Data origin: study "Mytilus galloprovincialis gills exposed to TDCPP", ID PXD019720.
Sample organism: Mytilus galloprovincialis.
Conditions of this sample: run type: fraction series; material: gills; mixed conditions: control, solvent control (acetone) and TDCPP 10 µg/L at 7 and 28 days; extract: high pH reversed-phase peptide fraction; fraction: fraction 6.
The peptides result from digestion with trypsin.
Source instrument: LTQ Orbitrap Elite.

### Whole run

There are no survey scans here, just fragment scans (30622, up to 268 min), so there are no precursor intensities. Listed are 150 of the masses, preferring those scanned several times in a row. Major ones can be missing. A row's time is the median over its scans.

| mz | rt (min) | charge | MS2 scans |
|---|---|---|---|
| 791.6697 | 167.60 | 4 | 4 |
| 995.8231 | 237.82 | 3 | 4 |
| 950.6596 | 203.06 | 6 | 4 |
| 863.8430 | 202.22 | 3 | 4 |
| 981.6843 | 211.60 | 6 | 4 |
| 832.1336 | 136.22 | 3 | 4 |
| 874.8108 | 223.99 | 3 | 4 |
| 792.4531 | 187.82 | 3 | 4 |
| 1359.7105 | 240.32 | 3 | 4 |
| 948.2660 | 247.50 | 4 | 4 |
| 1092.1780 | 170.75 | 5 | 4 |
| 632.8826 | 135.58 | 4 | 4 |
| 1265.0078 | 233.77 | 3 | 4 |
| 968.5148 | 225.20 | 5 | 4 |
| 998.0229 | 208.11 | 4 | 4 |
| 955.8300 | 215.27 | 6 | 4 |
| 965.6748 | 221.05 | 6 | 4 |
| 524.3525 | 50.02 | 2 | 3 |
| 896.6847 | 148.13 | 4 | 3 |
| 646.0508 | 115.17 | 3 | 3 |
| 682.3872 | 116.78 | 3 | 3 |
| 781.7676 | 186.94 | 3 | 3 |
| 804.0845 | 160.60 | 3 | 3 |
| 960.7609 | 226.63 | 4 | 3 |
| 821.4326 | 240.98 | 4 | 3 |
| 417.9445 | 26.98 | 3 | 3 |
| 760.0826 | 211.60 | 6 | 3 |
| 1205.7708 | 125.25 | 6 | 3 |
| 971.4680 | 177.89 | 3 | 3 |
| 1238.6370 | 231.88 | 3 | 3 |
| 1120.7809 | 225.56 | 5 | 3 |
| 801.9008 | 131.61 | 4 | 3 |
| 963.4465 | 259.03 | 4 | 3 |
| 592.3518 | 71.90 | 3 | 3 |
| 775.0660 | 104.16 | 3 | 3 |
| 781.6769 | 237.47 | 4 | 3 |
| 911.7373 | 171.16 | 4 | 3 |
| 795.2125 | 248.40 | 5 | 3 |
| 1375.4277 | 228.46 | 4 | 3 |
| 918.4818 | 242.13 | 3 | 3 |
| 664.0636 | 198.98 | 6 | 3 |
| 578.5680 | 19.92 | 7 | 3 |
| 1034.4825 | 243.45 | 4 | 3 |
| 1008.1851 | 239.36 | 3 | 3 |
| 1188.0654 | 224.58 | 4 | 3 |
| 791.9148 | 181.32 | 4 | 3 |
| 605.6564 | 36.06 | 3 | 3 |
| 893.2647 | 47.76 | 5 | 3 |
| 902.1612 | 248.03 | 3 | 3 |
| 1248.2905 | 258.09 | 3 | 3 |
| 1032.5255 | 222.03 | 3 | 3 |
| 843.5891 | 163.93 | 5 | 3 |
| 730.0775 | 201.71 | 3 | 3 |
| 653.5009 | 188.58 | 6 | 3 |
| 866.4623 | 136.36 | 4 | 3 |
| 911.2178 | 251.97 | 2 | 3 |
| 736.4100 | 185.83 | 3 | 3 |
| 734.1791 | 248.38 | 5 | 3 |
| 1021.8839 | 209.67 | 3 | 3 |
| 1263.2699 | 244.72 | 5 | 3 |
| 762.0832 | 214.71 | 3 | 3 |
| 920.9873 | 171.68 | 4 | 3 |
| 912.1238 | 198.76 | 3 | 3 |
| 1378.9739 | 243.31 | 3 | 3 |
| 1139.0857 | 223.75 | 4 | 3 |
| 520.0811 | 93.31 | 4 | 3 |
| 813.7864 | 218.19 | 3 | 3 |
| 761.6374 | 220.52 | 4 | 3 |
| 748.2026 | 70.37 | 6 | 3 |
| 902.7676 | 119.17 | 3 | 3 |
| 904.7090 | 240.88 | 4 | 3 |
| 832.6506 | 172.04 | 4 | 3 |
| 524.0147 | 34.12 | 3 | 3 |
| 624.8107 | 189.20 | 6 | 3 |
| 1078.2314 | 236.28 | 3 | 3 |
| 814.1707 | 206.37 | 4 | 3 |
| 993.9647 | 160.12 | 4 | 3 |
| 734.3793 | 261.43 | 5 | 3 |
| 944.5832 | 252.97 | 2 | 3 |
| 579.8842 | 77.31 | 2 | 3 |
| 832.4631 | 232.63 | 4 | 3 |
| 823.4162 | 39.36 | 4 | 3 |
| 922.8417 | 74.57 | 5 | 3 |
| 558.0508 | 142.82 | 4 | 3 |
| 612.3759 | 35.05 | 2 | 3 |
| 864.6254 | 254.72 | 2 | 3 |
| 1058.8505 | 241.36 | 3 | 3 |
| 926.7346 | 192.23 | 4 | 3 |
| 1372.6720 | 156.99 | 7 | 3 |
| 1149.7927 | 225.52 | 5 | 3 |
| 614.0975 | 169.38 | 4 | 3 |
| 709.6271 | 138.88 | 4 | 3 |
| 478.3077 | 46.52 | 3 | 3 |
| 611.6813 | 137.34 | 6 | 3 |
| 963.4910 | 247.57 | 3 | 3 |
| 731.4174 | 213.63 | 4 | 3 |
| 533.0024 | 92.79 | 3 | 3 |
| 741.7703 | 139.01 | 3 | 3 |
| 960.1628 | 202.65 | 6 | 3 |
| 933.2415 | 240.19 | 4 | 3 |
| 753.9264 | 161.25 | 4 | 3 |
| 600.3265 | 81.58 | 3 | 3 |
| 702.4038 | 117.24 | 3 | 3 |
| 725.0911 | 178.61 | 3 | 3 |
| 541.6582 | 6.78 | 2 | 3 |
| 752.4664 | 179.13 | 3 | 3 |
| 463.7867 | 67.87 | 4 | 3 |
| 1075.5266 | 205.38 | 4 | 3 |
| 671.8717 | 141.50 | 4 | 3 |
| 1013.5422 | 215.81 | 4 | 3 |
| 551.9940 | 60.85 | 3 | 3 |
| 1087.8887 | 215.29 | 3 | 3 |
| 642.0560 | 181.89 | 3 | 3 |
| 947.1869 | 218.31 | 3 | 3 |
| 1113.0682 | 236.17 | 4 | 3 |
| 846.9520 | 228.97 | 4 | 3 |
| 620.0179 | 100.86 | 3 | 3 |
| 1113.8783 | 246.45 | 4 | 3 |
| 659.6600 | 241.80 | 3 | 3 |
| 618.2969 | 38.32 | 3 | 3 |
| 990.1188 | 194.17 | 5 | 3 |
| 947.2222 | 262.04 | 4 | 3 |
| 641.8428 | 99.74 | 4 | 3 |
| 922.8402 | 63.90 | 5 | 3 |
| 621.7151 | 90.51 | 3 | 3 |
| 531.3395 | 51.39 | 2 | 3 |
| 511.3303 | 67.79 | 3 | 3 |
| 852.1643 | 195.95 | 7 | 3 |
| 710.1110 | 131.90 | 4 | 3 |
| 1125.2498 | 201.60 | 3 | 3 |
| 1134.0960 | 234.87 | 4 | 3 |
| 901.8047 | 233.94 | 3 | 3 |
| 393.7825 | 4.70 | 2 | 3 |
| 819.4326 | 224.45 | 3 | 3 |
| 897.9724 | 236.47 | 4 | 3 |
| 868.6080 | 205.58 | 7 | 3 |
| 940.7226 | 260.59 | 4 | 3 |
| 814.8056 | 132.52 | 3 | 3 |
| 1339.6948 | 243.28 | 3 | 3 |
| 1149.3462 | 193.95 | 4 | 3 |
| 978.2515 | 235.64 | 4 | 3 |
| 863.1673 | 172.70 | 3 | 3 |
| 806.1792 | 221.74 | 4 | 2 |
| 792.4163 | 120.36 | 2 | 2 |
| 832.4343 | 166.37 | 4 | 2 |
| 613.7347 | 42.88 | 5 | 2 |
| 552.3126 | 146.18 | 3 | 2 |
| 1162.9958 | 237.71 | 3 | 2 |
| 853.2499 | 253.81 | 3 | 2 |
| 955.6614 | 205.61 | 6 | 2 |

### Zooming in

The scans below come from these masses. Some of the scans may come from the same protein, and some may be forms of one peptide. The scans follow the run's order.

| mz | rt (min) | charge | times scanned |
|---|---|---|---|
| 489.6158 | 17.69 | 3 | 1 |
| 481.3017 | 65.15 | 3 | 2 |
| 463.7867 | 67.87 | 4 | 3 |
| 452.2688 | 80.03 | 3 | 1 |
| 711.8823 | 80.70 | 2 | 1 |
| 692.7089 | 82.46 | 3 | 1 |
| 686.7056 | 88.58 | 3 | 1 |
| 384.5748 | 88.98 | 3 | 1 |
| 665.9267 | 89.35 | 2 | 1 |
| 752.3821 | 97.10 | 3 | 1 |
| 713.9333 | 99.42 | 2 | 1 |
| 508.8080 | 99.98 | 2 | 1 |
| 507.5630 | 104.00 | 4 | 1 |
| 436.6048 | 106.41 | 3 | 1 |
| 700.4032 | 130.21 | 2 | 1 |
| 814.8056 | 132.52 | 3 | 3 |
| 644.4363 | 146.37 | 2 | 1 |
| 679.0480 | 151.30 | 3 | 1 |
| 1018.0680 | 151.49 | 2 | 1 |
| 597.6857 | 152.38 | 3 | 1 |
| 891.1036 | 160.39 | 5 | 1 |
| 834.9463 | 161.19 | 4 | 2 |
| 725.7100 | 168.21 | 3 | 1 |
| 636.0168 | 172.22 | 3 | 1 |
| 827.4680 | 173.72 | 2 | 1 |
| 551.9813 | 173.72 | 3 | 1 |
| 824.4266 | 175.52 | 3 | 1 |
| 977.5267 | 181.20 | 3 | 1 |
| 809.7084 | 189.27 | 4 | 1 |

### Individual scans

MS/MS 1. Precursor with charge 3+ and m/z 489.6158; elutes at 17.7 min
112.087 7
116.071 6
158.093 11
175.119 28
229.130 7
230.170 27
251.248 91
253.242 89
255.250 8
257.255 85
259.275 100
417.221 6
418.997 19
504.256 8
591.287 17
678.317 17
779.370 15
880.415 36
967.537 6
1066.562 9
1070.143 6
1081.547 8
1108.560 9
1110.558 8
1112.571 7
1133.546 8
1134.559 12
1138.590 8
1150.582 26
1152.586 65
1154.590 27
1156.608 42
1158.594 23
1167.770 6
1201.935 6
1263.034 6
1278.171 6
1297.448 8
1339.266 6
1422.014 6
Peptide call: [+229.1629]-K[+229.1629]TTSSSGNAR - 99%
From: Protein transport protein SEC61 subunit beta (MGAL_10B027958, A0A8B6HF43)
Interpreted peaks: 112.09 (immonium R-17), 158.09 (y1-17), 175.12 (y1), 229.13 (y2-17), 230.17 (intact tag), 417.22 (y4), 504.26 (y5), 591.29 (y6), 678.32 (y7), 779.37 (y8), 880.42 (y9)

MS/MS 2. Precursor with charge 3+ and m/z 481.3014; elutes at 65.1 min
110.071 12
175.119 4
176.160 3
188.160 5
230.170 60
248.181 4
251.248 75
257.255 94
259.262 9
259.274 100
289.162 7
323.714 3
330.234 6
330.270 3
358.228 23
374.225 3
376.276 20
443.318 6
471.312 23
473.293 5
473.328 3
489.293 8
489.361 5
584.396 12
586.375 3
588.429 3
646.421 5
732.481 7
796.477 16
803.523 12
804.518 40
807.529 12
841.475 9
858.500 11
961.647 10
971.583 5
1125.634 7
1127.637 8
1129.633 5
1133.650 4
Peptide call: [+229.1629]-QIIPDNRK[+229.1629] - 99%
From: Hemicentin (MGAL_10B049538, A0A8B6E448)
Interpreted peaks: 230.17 (intact tag), 323.71 (y3^2+), 330.23 (a1), 358.23 (b1), 376.28 (y1), 443.32 (a2), 471.31 (b2), 584.40 (b3), 646.42 (y3), 796.48 (b5), 841.48 (y5-17), 858.50 (y5), 971.58 (y6)

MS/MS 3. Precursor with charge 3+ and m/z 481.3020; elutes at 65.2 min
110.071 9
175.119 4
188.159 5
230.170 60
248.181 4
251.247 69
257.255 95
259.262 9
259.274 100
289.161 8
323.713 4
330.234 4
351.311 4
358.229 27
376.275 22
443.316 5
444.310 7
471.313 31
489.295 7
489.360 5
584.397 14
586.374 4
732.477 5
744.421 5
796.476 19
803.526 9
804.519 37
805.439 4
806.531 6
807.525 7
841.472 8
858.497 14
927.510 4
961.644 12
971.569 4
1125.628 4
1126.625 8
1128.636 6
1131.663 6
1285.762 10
Same precursor as scan 2 and at about the same time. Recurring here: scan 2's b1, b2, b3, b5, y1, y3^2+ and y5.
Peptide call: [+229.1629]-QIIPDNRK[+229.1629] - 99%
From: Hemicentin (MGAL_10B049538, A0A8B6E448)
Interpreted peaks: 230.17 (intact tag), 323.71 (y3^2+), 330.23 (a1), 358.23 (b1), 376.28 (y1), 443.32 (a2), 471.31 (b2), 584.40 (b3), 744.42 (y4-17), 796.48 (b5), 841.47 (y5-17), 858.50 (y5)

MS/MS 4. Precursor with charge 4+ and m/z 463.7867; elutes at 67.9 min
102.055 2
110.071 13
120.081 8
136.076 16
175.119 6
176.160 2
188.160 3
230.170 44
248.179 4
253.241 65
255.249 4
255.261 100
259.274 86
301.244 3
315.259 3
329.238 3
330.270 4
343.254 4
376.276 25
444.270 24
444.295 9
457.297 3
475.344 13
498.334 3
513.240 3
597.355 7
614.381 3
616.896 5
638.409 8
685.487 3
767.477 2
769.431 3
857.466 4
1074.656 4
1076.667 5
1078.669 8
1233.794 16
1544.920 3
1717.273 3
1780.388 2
Peptide call: [+229.1629]-LRDQDK[+229.1629]YVK[+229.1629] - 98%
From: Pre-mRNA-splicing regulator WTAP (MGAL_10B071733, A0A8B6BUD6)
Interpreted peaks: 136.08 (immonium Y), 230.17 (intact tag), 315.26 (a1), 343.25 (b1), 376.28 (y1), 475.34 (y2), 498.33 (y4^2+), 597.36 (b3-17), 614.38 (b3), 638.41 (y3), 857.47 (b5)

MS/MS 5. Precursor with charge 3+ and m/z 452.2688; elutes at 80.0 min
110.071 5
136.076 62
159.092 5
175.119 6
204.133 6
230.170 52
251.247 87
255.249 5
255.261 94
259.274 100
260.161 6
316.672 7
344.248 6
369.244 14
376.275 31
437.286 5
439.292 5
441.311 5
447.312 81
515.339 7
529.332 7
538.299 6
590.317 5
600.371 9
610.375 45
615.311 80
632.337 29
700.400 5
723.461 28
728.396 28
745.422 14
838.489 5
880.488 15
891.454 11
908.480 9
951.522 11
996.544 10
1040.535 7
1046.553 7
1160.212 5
Peptide call: [+229.1629]-RMDLYAK[+229.1629] - 99%
From: Radial spoke 3 protein (MGAL_10B012158, A0A8B6HJ18)
Interpreted peaks: 136.08 (immonium Y), 230.17 (intact tag), 316.67 (b3^2+), 376.28 (y1), 447.31 (y2), 610.38 (y3), 615.31 (b3-17), 632.34 (b3), 723.46 (y4), 728.40 (b4-17), 745.42 (b4), 838.49 (y5), 880.49 (a5), 891.45 (b5-17), 908.48 (b5), 951.52 (y6-18)

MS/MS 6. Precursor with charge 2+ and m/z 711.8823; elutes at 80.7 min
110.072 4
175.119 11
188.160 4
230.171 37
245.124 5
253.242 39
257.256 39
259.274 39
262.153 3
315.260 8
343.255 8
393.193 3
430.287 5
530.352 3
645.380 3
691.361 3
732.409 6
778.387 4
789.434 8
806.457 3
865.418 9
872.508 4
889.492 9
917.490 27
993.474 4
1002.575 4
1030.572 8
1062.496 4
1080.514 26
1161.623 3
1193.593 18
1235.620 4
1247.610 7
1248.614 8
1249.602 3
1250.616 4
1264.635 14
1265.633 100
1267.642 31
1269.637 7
Peptide call: [+229.1629]-LSQSSGQLMSR - 99%
From: Golgin subfamily B member 1 (MGAL_10B045670, A0A8B6HSS0)
Interpreted peaks: 175.12 (y1), 230.17 (intact tag), 245.12 (y2-17), 262.15 (y2), 315.26 (a1), 343.26 (b1), 393.19 (y3), 430.29 (b2), 530.35 (a3), 645.38 (b4), 691.36 (y6), 732.41 (b5), 778.39 (y7), 789.43 (b6), 865.42 (y8), 889.49 (a7), 917.49 (b7), 993.47 (y9), 1002.58 (a8), 1030.57 (b8), 1062.50 (y10-18), 1080.51 (y10), 1161.62 (b9)

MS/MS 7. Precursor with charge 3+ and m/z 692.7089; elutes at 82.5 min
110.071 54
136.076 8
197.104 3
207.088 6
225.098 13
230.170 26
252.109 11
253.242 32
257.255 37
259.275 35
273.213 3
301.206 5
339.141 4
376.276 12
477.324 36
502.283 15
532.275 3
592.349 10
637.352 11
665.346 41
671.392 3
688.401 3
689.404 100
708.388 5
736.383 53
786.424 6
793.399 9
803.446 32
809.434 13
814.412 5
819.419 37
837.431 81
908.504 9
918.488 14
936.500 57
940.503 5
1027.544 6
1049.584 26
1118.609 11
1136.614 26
Peptide call: [+229.1629]-ASGGYATVISHNPDTK[+229.1629] - 99%
From: Large ribosomal subunit protein uL2 (MGAL_10B002447, A0A8B6C5C7)
Interpreted peaks: 110.07 (immonium H), 136.08 (immonium Y), 197.10 (int. SH-28), 207.09 (int. SH-18), 225.10 (int. SH), 230.17 (intact tag), 252.11 (int. HN), 273.21 (a1), 301.21 (b1), 339.14 (int. SHN), 376.28 (y1), 477.32 (y2), 502.28 (b4), 592.35 (y3), 637.35 (a5), 665.35 (b5), 671.39 (y4-18), 689.40 (y4), 708.39 (a6), 736.38 (b6), 786.42 (y5-17), 803.45 (y5), 809.43 (a7), 819.42 (b7-18), 837.43 (b7), 908.50 (a8), 918.49 (b8-18), 936.50 (b8), 940.50 (y6), 1027.54 (y7), 1049.58 (b9), 1118.61 (b10-18), 1136.61 (b10)

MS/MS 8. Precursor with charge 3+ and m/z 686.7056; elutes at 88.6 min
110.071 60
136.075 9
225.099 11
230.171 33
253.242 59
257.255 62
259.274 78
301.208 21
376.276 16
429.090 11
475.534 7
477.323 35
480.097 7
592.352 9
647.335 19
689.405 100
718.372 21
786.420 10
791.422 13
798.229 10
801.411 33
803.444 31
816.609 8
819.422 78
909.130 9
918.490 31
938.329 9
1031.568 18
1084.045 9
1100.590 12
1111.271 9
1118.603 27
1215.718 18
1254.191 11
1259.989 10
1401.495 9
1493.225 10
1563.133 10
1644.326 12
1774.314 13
Compared with scan 7, the neutral mass is about 18.01 Da lighter. Recurring here: that scan's b1, y1, y2, y3, y4 and y5. Moved by the same mass: that scan's b5 to 647.34, b6 to 718.37, b7 to 819.42, b8 to 918.49, b9 to 1031.57.
Peptide call: [+229.1629]-AS[-18.0106]GGYATVISHNPDTK[+229.1629] - 85%; or anything else - 15%
From: Large ribosomal subunit protein uL2 (MGAL_10B002447, A0A8B6C5C7)
Interpreted peaks: 110.07 (immonium H), 136.08 (immonium Y), 225.10 (int. SH), 230.17 (intact tag), 301.21 (b1), 376.28 (y1), 477.32 (y2), 592.35 (y3), 647.34 (b5), 689.41 (y4), 718.37 (b6), 786.42 (y5-17), 791.42 (a7), 801.41 (b7-18), 803.44 (y5), 819.42 (b7), 918.49 (b8), 1031.57 (b9), 1100.59 (b10-18), 1118.60 (b10)

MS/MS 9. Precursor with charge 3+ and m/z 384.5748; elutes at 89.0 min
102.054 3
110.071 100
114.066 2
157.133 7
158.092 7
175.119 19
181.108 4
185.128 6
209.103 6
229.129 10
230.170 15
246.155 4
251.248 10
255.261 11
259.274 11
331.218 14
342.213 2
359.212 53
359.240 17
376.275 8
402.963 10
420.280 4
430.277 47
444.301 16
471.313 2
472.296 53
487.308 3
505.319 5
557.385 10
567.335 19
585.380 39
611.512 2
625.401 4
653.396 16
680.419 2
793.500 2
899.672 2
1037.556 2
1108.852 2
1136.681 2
Peptide call: [+229.1629]-ELLHALAR - 99%
From: C2 domain-containing protein 3 (MGAL_10B066341, A0A8B6EWY9)
Interpreted peaks: 102.05 (immonium E), 110.07 (immonium H), 157.13 (int. AL-28), 158.09 (y1-17), 175.12 (y1), 181.11 (int. HA-28), 185.13 (int. AL), 209.10 (int. HA), 229.13 (y2-17), 230.17 (intact tag), 246.16 (y2), 331.22 (a1), 342.21 (y3-17), 359.21 (b1), 359.24 (y3), 430.28 (y4), 444.30 (a2), 472.30 (b2), 557.39 (a3), 567.34 (y5), 585.38 (b3), 680.42 (y6), 793.50 (y7)

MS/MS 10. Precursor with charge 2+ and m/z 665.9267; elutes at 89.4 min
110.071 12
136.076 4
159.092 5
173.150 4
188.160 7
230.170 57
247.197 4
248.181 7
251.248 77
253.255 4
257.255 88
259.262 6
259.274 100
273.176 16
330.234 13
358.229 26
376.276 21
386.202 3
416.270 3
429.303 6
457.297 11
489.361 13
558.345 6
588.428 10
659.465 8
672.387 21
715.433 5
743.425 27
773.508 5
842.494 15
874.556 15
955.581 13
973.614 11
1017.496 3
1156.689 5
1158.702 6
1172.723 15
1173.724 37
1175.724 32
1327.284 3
Peptide call: [+229.1629]-QVTNAVLK[+229.1629] - 99%
From: Cullin-1 (MGAL_10B050468, A0A8B6H982)
Interpreted peaks: 230.17 (intact tag), 330.23 (y4^2+), 358.23 (b1), 376.28 (y1), 386.20 (int. VTNA), 429.30 (a2), 457.30 (b2), 489.36 (y2), 558.35 (b3), 588.43 (y3), 659.47 (y4), 672.39 (b4), 715.43 (a5), 743.43 (b5), 773.51 (y5), 842.49 (b6), 874.56 (y6), 955.58 (b7)

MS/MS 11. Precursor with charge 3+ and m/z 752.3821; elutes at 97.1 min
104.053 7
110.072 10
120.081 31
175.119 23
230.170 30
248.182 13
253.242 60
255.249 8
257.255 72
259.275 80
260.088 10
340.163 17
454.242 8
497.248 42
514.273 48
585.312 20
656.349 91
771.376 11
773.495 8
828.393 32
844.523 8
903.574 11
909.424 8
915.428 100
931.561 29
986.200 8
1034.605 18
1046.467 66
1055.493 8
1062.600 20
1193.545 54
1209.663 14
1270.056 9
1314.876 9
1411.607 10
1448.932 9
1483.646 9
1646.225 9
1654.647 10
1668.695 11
Peptide call: [+229.1629]-K[+229.1629]GEASMFMSGDAAPGGQR - 99%
From: LIM domain-binding protein 3 (MGAL_10B062920, A0A8B6DNG4)
Interpreted peaks: 104.05 (immonium M), 120.08 (immonium F), 175.12 (y1), 230.17 (intact tag), 260.09 (int. SGD), 340.16 (int. PGGQ), 497.25 (y5-17), 514.27 (y5), 585.31 (y6), 656.35 (y7), 771.38 (y8), 773.50 (b3), 828.39 (y9), 844.52 (b4), 915.43 (y10), 931.56 (b5), 1034.61 (a6), 1046.47 (y11), 1062.60 (b6), 1193.55 (y12), 1209.66 (b7), 1411.61 (y14), 1668.70 (y17)

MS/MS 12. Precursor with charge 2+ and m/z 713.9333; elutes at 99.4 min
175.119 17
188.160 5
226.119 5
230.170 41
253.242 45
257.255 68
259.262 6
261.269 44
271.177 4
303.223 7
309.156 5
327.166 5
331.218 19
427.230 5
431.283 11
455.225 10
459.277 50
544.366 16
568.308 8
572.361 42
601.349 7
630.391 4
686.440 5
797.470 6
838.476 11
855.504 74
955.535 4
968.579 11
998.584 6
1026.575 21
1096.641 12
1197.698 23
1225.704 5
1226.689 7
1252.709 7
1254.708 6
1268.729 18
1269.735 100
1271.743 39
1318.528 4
Peptide call: [+229.1629]-TQIPQTGAIIR - 99%
From: Prostaglandin-H2 D-isomerase / glutathione transferase (MGAL_10B031995, A0A8B6BZQ5)
Interpreted peaks: 175.12 (y1), 230.17 (intact tag), 271.18 (y2-17), 303.22 (a1), 309.16 (int. PQT-18), 327.17 (int. PQT), 331.22 (b1), 431.28 (a2), 455.23 (int. PQTGA), 459.28 (b2), 544.37 (a3), 568.31 (int. PQTGAI), 572.36 (b3), 630.39 (y6), 797.47 (b5), 838.48 (y8-17), 855.50 (y8), 955.54 (b7), 968.58 (y9), 998.58 (a8), 1026.58 (b8), 1096.64 (y10)

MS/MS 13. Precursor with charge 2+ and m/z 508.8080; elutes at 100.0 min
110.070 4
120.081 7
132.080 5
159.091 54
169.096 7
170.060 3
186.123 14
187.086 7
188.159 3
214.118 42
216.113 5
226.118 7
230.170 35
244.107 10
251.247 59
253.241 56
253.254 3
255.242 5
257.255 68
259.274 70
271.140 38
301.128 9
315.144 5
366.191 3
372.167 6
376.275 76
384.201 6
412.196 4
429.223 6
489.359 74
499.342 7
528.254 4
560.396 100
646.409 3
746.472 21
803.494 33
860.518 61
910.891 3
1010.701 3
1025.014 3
Peptide call: NVGAWLK[+229.1629] - 80%; or NVGWALK[+229.1629] - 5%; or anything else - 15%
Two adjacent residues could be the other way round.
From: C-type lectin domain-containing protein (MGAL_10B014090, A0A8B6CGE9), if the peptide is right
Interpreted peaks under the best match: 159.09 (immonium W), 186.12 (a2), 214.12 (b2), 230.17 (intact tag), 271.14 (b3), 315.14 (int. GAW), 376.28 (y1), 489.36 (y2), 528.25 (b5), 746.47 (y4), 803.49 (y5)

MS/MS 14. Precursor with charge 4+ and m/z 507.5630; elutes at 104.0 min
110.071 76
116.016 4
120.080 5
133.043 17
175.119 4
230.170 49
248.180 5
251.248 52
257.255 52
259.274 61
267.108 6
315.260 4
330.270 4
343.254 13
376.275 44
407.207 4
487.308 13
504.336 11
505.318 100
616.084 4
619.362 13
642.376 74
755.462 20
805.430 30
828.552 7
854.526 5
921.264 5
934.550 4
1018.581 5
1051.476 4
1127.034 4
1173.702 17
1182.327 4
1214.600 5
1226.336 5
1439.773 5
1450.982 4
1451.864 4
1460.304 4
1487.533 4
Peptide call: [+229.1629]-LK[+229.1629]AEIC[+57.0215]VLHEK[+229.1629] - 99%
From: Golgin subfamily B member 1 (MGAL_10B045670, A0A8B6HSS0)
Interpreted peaks: 110.07 (immonium H), 133.04 (immonium C(cam)), 230.17 (intact tag), 267.11 (int. HE), 315.26 (a1), 343.25 (b1), 376.28 (y1), 487.31 (y2-18), 505.32 (y2), 642.38 (y3), 755.46 (y4), 854.53 (y5), 1173.70 (b6)

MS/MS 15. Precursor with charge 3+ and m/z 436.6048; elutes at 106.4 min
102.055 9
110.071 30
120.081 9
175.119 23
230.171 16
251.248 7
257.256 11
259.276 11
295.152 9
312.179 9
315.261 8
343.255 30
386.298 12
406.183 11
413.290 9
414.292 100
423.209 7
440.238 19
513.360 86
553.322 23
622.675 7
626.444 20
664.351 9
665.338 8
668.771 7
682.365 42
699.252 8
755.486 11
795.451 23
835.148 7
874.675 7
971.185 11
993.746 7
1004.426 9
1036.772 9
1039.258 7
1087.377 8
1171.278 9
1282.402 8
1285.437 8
Peptide call: [+229.1629]-LAVLELQHR - 99%
From: Centrosomal protein CEP290 (MGAL_10B055993, A0A8B6BZW1)
Interpreted peaks: 102.06 (immonium E), 110.07 (immonium H), 175.12 (y1), 230.17 (intact tag), 295.15 (y2-17), 312.18 (y2), 315.26 (a1), 343.26 (b1), 386.30 (a2), 414.29 (b2), 423.21 (y3-17), 440.24 (y3), 513.36 (b3), 553.32 (y4), 626.44 (b4), 664.35 (y5-18), 665.34 (y5-17), 682.37 (y5), 755.49 (b5), 795.45 (y6)

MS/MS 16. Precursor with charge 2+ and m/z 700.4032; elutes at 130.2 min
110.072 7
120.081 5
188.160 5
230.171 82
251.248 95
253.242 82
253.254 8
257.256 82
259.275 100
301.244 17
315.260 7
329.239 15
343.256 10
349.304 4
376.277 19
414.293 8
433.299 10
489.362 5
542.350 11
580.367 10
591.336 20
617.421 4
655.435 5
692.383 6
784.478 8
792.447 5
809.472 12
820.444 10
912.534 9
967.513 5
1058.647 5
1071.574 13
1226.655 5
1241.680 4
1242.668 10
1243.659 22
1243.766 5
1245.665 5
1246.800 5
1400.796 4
Peptide call: [+229.1629]-VFDTQFGK[+229.1629] - 99%
From: Beta-ureidopropionase (MGAL_10B078571, A0A8B6BRQ2)
Interpreted peaks: 120.08 (immonium F), 230.17 (intact tag), 301.24 (a1), 329.24 (b1), 376.28 (y1), 433.30 (y2), 580.37 (y3), 591.34 (b3), 692.38 (b4), 792.45 (y5-17), 809.47 (y5), 820.44 (b5), 967.51 (b6), 1071.57 (y7)

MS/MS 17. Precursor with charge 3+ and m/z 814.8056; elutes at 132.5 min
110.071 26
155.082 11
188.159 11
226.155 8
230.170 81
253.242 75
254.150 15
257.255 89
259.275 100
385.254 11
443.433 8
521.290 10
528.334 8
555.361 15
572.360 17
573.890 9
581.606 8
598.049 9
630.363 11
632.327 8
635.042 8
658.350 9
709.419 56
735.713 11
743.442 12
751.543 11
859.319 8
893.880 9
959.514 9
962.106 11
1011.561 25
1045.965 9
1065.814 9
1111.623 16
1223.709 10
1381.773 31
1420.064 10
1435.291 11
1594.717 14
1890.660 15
Peptide call: [+229.1629]-IQTHPGVVGTIVVNNEGIPIR - 90%
From: Roadblock/LAMTOR2 domain-containing protein (AM593_09118, A0A3L5TS79)
Interpreted peaks: 110.07 (immonium H), 230.17 (intact tag), 254.15 (int. PGV), 385.25 (y3), 555.36 (y5), 572.36 (b3), 709.42 (b4), 1011.56 (y9), 1223.71 (y11), 1381.77 (y13)

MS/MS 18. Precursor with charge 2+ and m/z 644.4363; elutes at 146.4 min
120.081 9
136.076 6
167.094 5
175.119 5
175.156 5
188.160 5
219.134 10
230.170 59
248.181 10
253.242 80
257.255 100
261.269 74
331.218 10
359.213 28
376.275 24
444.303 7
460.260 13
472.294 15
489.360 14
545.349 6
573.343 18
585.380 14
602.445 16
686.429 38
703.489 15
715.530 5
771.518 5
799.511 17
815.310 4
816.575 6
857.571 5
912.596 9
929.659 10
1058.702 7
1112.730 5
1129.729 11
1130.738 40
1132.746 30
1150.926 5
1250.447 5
Peptide call: [+229.1629]-ETLILLK[+229.1629] - 50%; or [+229.1629]-ETLLILK[+229.1629] - 50%
These differ only by I and L, which have the same mass.
From: Sacsin (MGAL_10B032845, A0A8B6DMR4)
Interpreted peaks under the best match: 230.17 (intact tag), 331.22 (a1), 359.21 (b1), 376.28 (y1), 460.26 (b2), 489.36 (y2), 545.35 (a3), 573.34 (b3), 602.45 (y3), 686.43 (b4), 715.53 (y4), 771.52 (a5), 799.51 (b5), 912.60 (b6), 929.66 (y6)

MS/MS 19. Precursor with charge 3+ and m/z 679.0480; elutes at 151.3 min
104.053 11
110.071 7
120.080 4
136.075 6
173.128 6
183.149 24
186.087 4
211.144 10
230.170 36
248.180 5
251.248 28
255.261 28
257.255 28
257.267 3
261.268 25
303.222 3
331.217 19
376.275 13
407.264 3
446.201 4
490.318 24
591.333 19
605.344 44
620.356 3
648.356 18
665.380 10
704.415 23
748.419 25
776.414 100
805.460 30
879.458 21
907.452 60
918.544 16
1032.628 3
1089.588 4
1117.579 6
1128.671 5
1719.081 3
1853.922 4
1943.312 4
Peptide call: [+229.1629]-TPYGQMPILTVDNK[+229.1629] - 99%
From: Prostaglandin-H2 D-isomerase / glutathione transferase (MGAL_10B084546, A0A8B6DUI6)
Interpreted peaks: 104.05 (immonium M), 136.08 (immonium Y), 183.15 (int. PI-28), 186.09 (int. GQ), 211.14 (int. PI), 230.17 (intact tag), 303.22 (a1), 331.22 (b1), 376.28 (y1), 446.20 (int. PYGQ), 490.32 (y2), 591.33 (b3), 605.34 (y3), 620.36 (a4), 648.36 (b4), 704.42 (y4), 748.42 (a5), 776.41 (b5), 805.46 (y5), 879.46 (a6), 907.45 (b6), 918.54 (y6), 1128.67 (y8)

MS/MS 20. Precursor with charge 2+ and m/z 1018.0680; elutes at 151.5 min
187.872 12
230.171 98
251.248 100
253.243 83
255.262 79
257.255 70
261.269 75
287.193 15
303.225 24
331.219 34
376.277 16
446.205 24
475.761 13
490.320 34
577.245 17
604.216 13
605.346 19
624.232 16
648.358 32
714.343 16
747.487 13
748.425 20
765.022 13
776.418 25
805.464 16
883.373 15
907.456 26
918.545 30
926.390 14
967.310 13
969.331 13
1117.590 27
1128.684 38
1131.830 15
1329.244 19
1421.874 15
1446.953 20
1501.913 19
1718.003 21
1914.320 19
Same neutral mass as scan 19, at another charge and at about the same time. Recurring here: that scan's b5, b6, y1, y2, y3, y5, y6 and y8.
Peptide call: [+229.1629]-TPYGQMPILTVDNK[+229.1629] - 99%
From: Prostaglandin-H2 D-isomerase / glutathione transferase (MGAL_10B084546, A0A8B6DUI6)
Interpreted peaks: 230.17 (intact tag), 303.23 (a1), 331.22 (b1), 376.28 (y1), 446.21 (int. PYGQ), 490.32 (y2), 577.25 (int. PYGQM), 605.35 (y3), 648.36 (b4), 748.43 (a5), 776.42 (b5), 805.46 (y5), 907.46 (b6), 918.55 (y6), 1117.59 (b8), 1128.68 (y8)

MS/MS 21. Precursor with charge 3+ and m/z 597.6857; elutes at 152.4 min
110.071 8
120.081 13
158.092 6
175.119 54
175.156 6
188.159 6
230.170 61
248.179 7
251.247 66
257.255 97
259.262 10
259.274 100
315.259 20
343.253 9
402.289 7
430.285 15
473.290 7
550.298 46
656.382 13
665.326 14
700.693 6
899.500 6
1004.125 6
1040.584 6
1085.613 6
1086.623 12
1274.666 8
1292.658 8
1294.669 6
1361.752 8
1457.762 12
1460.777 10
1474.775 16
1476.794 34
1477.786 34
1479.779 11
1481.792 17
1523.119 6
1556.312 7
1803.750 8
Peptide call: [+229.1629]-LSPELK[+229.1629]DFLDR - 99%
From: non-specific serine/threonine protein kinase (MGAL_10B094102, A0A8B6HFZ0)
Interpreted peaks: 120.08 (immonium F), 158.09 (y1-17), 175.12 (y1), 230.17 (intact tag), 315.26 (a1), 343.25 (b1), 402.29 (a2), 430.29 (b2), 550.30 (y4), 656.38 (b4), 665.33 (y5), 1361.75 (y9)

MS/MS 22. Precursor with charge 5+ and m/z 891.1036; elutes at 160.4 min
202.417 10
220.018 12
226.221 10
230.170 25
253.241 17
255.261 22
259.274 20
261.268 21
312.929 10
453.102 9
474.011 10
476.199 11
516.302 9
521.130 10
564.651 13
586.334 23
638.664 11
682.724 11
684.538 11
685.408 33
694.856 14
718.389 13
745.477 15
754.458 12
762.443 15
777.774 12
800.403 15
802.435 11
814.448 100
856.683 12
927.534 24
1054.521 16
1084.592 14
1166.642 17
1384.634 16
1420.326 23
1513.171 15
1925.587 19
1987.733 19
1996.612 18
Peptide call: [+229.1629]-ELNVELASVQSQADK[+229.1629]LHQNNTTK[+229.1629]DELIQQLK[+229.1629] - 60%; or anything else - 40%
From: Golgin subfamily B member 1 (MGAL_10B045670, A0A8B6HSS0), if the peptide is right
Interpreted peaks: 230.17 (intact tag), 586.33 (b3), 685.41 (b4), 745.48 (y4), 814.45 (b5), 927.53 (b6)

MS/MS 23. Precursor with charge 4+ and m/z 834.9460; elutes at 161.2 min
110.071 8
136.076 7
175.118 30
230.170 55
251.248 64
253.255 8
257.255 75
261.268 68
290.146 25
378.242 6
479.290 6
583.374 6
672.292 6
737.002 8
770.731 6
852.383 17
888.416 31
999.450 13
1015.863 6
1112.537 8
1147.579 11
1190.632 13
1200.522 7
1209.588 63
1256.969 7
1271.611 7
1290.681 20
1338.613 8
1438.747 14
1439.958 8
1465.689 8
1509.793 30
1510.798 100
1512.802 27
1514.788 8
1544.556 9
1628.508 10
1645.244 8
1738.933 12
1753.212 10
Peptide call: [+229.1629]-WGNWDGK[+229.1629]PLK[+229.1629]EEPLFYQGVDDR - 90%
From: D-octopine dehydrogenase (OcDH, M1FK93)
Interpreted peaks: 136.08 (immonium Y), 175.12 (y1), 230.17 (intact tag), 290.15 (y2), 672.29 (y6-17), 852.38 (y7), 888.42 (b5), 999.45 (y8), 1112.54 (y9), 1209.59 (y10)

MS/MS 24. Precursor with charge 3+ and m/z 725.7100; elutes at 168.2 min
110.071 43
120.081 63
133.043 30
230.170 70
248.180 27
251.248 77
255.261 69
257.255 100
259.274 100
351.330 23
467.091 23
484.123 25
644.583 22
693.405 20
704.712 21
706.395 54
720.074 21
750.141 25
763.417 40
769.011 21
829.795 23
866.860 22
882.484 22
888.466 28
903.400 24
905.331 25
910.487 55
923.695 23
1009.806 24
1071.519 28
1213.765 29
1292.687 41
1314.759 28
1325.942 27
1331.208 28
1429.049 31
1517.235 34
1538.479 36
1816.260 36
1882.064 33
Peptide call: [+229.1629]-LTDFGFC[+57.0215]AQLSGDSAK[+229.1629] - 60%; or anything else - 40%
From: non-specific serine/threonine protein kinase (MGAL_10B094102, A0A8B6HFZ0), if the peptide is right
Interpreted peaks: 120.08 (immonium F), 133.04 (immonium C(cam)), 230.17 (intact tag), 706.40 (b4), 763.42 (b5), 910.49 (b6)

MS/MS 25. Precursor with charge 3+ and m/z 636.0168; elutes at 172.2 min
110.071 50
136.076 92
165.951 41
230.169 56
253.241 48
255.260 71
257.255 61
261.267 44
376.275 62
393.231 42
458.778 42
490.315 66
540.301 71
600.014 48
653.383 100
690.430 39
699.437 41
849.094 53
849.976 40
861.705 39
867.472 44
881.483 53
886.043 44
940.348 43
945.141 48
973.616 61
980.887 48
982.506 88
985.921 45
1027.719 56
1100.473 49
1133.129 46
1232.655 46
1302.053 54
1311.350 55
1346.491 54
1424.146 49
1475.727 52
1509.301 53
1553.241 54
Peptide call: [+229.1629]-YFLVDDYASLNK[+229.1629] - 99%
From: Dynein heavy chain, axonemal (MGAL_10B018576, A0A8B6FGA8)
Interpreted peaks: 136.08 (immonium Y), 230.17 (intact tag), 376.28 (y1), 393.23 (b1), 490.32 (y2), 540.30 (b2), 653.38 (b3), 690.43 (y4), 867.47 (b5), 982.51 (b6)

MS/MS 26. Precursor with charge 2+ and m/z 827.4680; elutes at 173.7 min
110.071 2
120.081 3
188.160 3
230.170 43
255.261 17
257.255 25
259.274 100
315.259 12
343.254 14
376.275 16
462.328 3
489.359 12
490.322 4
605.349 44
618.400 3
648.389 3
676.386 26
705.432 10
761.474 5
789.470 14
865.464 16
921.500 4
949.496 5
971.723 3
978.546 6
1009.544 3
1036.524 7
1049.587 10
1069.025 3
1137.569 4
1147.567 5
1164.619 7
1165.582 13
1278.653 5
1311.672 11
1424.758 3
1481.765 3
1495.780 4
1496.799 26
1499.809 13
Peptide call: [+229.1629]-LFDAIC[+57.0215]SEIK[+229.1629] - 99%
From: Short-chain collagen C4-like (MGAL_10B064882, A0A8B6DAM8)
Interpreted peaks: 120.08 (immonium F), 230.17 (intact tag), 315.26 (a1), 343.25 (b1), 376.28 (y1), 462.33 (a2), 489.36 (y2), 490.32 (b2), 605.35 (b3), 618.40 (y3), 648.39 (a4), 676.39 (b4), 705.43 (y4), 761.47 (a5), 789.47 (b5), 865.46 (y5), 921.50 (a6), 949.50 (b6), 978.55 (y6), 1036.52 (b7), 1049.59 (y7), 1147.57 (b8-18), 1164.62 (y8), 1165.58 (b8), 1278.65 (b9), 1311.67 (y9)

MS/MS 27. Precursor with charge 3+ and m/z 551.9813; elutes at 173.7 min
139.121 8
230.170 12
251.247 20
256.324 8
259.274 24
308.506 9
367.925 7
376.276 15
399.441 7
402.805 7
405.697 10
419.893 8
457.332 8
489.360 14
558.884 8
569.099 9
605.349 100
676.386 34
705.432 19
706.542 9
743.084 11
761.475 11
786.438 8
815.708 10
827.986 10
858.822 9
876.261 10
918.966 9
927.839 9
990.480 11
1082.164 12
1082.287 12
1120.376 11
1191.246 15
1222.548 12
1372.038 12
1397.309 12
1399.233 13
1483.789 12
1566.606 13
The same neutral mass as scan 26, in a different charge state and at about the same time. Shared peaks include that scan's b3, b4, y1, y2 and y4.
Peptide call: [+229.1629]-LFDAIC[+57.0215]SEIK[+229.1629] - 99%
From: Short-chain collagen C4-like (MGAL_10B064882, A0A8B6DAM8)
Interpreted peaks: 230.17 (intact tag), 376.28 (y1), 489.36 (y2), 605.35 (b3), 676.39 (b4), 705.43 (y4)

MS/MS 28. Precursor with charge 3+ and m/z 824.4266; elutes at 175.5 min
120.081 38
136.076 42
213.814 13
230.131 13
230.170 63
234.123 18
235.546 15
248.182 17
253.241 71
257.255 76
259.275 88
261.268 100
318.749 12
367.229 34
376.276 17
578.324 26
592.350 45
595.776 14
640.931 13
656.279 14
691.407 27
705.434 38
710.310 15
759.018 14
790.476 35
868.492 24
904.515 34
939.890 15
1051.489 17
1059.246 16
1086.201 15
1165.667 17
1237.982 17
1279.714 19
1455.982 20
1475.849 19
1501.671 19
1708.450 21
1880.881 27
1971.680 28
Peptide call: [+229.1629]-HPNIVN[+0.9840]FLDC[+57.0215]YYLSEK[+229.1629] - 75%; or [+229.1629]-HPNIVNFLDC[+57.0215]YYLSEK[+229.1629] picked at isotope +1 - 15%
The extra dalton could be deamidation or an isotope peak.
From: non-specific serine/threonine protein kinase (MGAL_10B094102, A0A8B6HFZ0)
Interpreted peaks under the best match: 120.08 (immonium F), 136.08 (immonium Y), 230.17 (intact tag), 367.23 (b1), 376.28 (y1), 578.32 (b3), 592.35 (y3), 691.41 (b4), 705.43 (y4), 790.48 (b5), 868.49 (y5)

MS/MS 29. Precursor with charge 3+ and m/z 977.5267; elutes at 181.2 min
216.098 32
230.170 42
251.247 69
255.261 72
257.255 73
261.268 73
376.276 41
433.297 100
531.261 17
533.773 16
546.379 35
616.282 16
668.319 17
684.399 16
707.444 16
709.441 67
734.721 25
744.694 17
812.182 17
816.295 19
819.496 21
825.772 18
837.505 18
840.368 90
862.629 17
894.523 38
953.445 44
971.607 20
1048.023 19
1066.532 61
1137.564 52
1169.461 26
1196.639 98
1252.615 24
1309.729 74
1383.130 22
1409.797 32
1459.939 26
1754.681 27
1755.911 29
Peptide call: [+229.1629]-DADHGDILANTAVVISNTGQYLGK[+229.1629] - 99%
From: Beta-ureidopropionase (MGAL_10B078571, A0A8B6BRQ2)
Interpreted peaks: 216.10 (int. NT), 230.17 (intact tag), 376.28 (y1), 433.30 (y2), 531.26 (b3), 533.77 (b8^2+), 546.38 (y3), 668.32 (b4), 709.44 (y4), 837.51 (y5), 840.37 (b6), 894.52 (y6), 953.45 (b7), 1066.53 (b8), 1137.56 (b9), 1196.64 (y9), 1309.73 (y10)

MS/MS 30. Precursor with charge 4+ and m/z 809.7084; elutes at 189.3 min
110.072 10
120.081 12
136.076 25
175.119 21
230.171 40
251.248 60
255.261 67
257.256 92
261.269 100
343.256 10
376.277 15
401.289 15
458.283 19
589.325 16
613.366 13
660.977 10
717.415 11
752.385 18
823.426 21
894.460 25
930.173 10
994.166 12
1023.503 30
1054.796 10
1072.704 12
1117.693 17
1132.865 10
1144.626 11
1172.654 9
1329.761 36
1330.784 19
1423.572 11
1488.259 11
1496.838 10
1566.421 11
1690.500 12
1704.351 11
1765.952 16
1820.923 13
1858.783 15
Peptide call: [+229.1629]-LDMYAAEINDAIK[+229.1629]PDFK[+229.1629]PDIIR - 99%
From: Beta-ureidopropionase (MGAL_10B078571, A0A8B6BRQ2)
Interpreted peaks: 120.08 (immonium F), 136.08 (immonium Y), 175.12 (y1), 230.17 (intact tag), 343.26 (b1), 401.29 (y3), 458.28 (b2), 589.33 (b3), 613.37 (y5), 717.42 (int. K[+229.1629]PDF), 752.39 (b4), 823.43 (b5), 894.46 (b6), 1023.50 (b7), 1117.69 (y7), 1329.76 (y9)

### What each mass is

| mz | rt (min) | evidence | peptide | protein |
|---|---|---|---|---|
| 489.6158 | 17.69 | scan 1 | [+229.1629]-K[+229.1629]TTSSSGNAR | Protein transport protein SEC61 subunit beta (A0A8B6HF43) |
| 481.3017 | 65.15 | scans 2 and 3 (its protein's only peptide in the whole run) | [+229.1629]-QIIPDNRK[+229.1629] | Hemicentin (A0A8B6E448) (rests on one peptide) |
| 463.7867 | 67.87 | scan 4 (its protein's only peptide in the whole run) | [+229.1629]-LRDQDK[+229.1629]YVK[+229.1629] | Pre-mRNA-splicing regulator WTAP (A0A8B6BUD6) (rests on one peptide) |
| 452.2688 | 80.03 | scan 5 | [+229.1629]-RMDLYAK[+229.1629] | Radial spoke 3 protein (A0A8B6HJ18) |
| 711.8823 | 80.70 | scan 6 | [+229.1629]-LSQSSGQLMSR | Golgin subfamily B member 1 (A0A8B6HSS0) |
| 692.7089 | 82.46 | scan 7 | [+229.1629]-ASGGYATVISHNPDTK[+229.1629] | Large ribosomal subunit protein uL2 (A0A8B6C5C7) |
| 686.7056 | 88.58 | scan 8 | [+229.1629]-AS[-18.0106]GGYATVISHNPDTK[+229.1629] | Large ribosomal subunit protein uL2 (A0A8B6C5C7) |
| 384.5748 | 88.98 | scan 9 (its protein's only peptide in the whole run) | [+229.1629]-ELLHALAR | C2 domain-containing protein 3 (A0A8B6EWY9) (rests on one peptide) |
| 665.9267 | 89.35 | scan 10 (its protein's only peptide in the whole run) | [+229.1629]-QVTNAVLK[+229.1629] | Cullin-1 (A0A8B6H982) (rests on one peptide) |
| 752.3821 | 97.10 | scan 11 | [+229.1629]-K[+229.1629]GEASMFMSGDAAPGGQR | LIM domain-binding protein 3 (A0A8B6DNG4) |
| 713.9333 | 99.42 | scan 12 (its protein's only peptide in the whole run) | [+229.1629]-TQIPQTGAIIR | Prostaglandin-H2 D-isomerase / glutathione transferase (A0A8B6BZQ5) (rests on one peptide) |
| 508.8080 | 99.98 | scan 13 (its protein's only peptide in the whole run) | NVGAWLK[+229.1629] (uncertain) | C-type lectin domain-containing protein (A0A8B6CGE9), if the peptide is right (rests on one peptide) |
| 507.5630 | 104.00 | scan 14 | [+229.1629]-LK[+229.1629]AEIC[+57.0215]VLHEK[+229.1629] | Golgin subfamily B member 1 (A0A8B6HSS0) |
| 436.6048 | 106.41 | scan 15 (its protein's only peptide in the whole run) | [+229.1629]-LAVLELQHR | Centrosomal protein CEP290 (A0A8B6BZW1) (rests on one peptide) |
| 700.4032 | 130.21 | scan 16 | [+229.1629]-VFDTQFGK[+229.1629] | Beta-ureidopropionase (A0A8B6BRQ2) |
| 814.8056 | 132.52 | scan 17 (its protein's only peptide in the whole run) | [+229.1629]-IQTHPGVVGTIVVNNEGIPIR | Roadblock/LAMTOR2 domain-containing protein (A0A3L5TS79) (rests on one peptide) |
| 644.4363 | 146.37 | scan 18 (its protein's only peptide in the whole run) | [+229.1629]-ETLILLK[+229.1629] (I or L uncertain) | Sacsin (A0A8B6DMR4) (rests on one peptide) |
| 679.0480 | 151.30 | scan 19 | [+229.1629]-TPYGQMPILTVDNK[+229.1629] | Prostaglandin-H2 D-isomerase / glutathione transferase (A0A8B6DUI6) |
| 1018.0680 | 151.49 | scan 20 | [+229.1629]-TPYGQMPILTVDNK[+229.1629] | Prostaglandin-H2 D-isomerase / glutathione transferase (A0A8B6DUI6) |
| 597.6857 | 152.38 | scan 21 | [+229.1629]-LSPELK[+229.1629]DFLDR | non-specific serine/threonine protein kinase (A0A8B6HFZ0) |
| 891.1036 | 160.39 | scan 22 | [+229.1629]-ELNVELASVQSQADK[+229.1629]LHQNNTTK[+229.1629]DELIQQLK[+229.1629] (uncertain) | Golgin subfamily B member 1 (A0A8B6HSS0), if the peptide is right |
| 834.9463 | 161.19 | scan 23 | [+229.1629]-WGNWDGK[+229.1629]PLK[+229.1629]EEPLFYQGVDDR | OcDH |
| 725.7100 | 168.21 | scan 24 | [+229.1629]-LTDFGFC[+57.0215]AQLSGDSAK[+229.1629] (uncertain) | non-specific serine/threonine protein kinase (A0A8B6HFZ0), if the peptide is right |
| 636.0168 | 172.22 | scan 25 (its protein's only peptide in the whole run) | [+229.1629]-YFLVDDYASLNK[+229.1629] | Dynein heavy chain, axonemal (A0A8B6FGA8) (rests on one peptide) |
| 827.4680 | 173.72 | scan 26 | [+229.1629]-LFDAIC[+57.0215]SEIK[+229.1629] | Short-chain collagen C4-like (A0A8B6DAM8) |
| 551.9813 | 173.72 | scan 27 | [+229.1629]-LFDAIC[+57.0215]SEIK[+229.1629] | Short-chain collagen C4-like (A0A8B6DAM8) |
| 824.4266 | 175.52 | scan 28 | [+229.1629]-HPNIVN[+0.9840]FLDC[+57.0215]YYLSEK[+229.1629] (uncertain) | non-specific serine/threonine protein kinase (A0A8B6HFZ0) |
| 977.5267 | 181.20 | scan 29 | [+229.1629]-DADHGDILANTAVVISNTGQYLGK[+229.1629] | Beta-ureidopropionase (A0A8B6BRQ2) |
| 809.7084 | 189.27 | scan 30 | [+229.1629]-LDMYAAEINDAIK[+229.1629]PDFK[+229.1629]PDIIR | Beta-ureidopropionase (A0A8B6BRQ2) |

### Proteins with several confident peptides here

- Scans 6 and 14: 2 peptides of Golgin subfamily B member 1 (MGAL_10B045670, A0A8B6HSS0). These scans cover residues 653-674 of its 2281 residues. Scan 22 may belong here too.
- Scans 16, 29 and 30: 3 peptides of Beta-ureidopropionase (MGAL_10B078571, A0A8B6BRQ2). These scans cover residues 1201-1224, 1251-1258 and 1476-1497 of its 1499 residues.
- Scans 21 and 28: 2 peptides of non-specific serine/threonine protein kinase (MGAL_10B094102, A0A8B6HFZ0). These scans cover residues 265-280 and 433-443 of its 486 residues. Scan 24 may belong here too.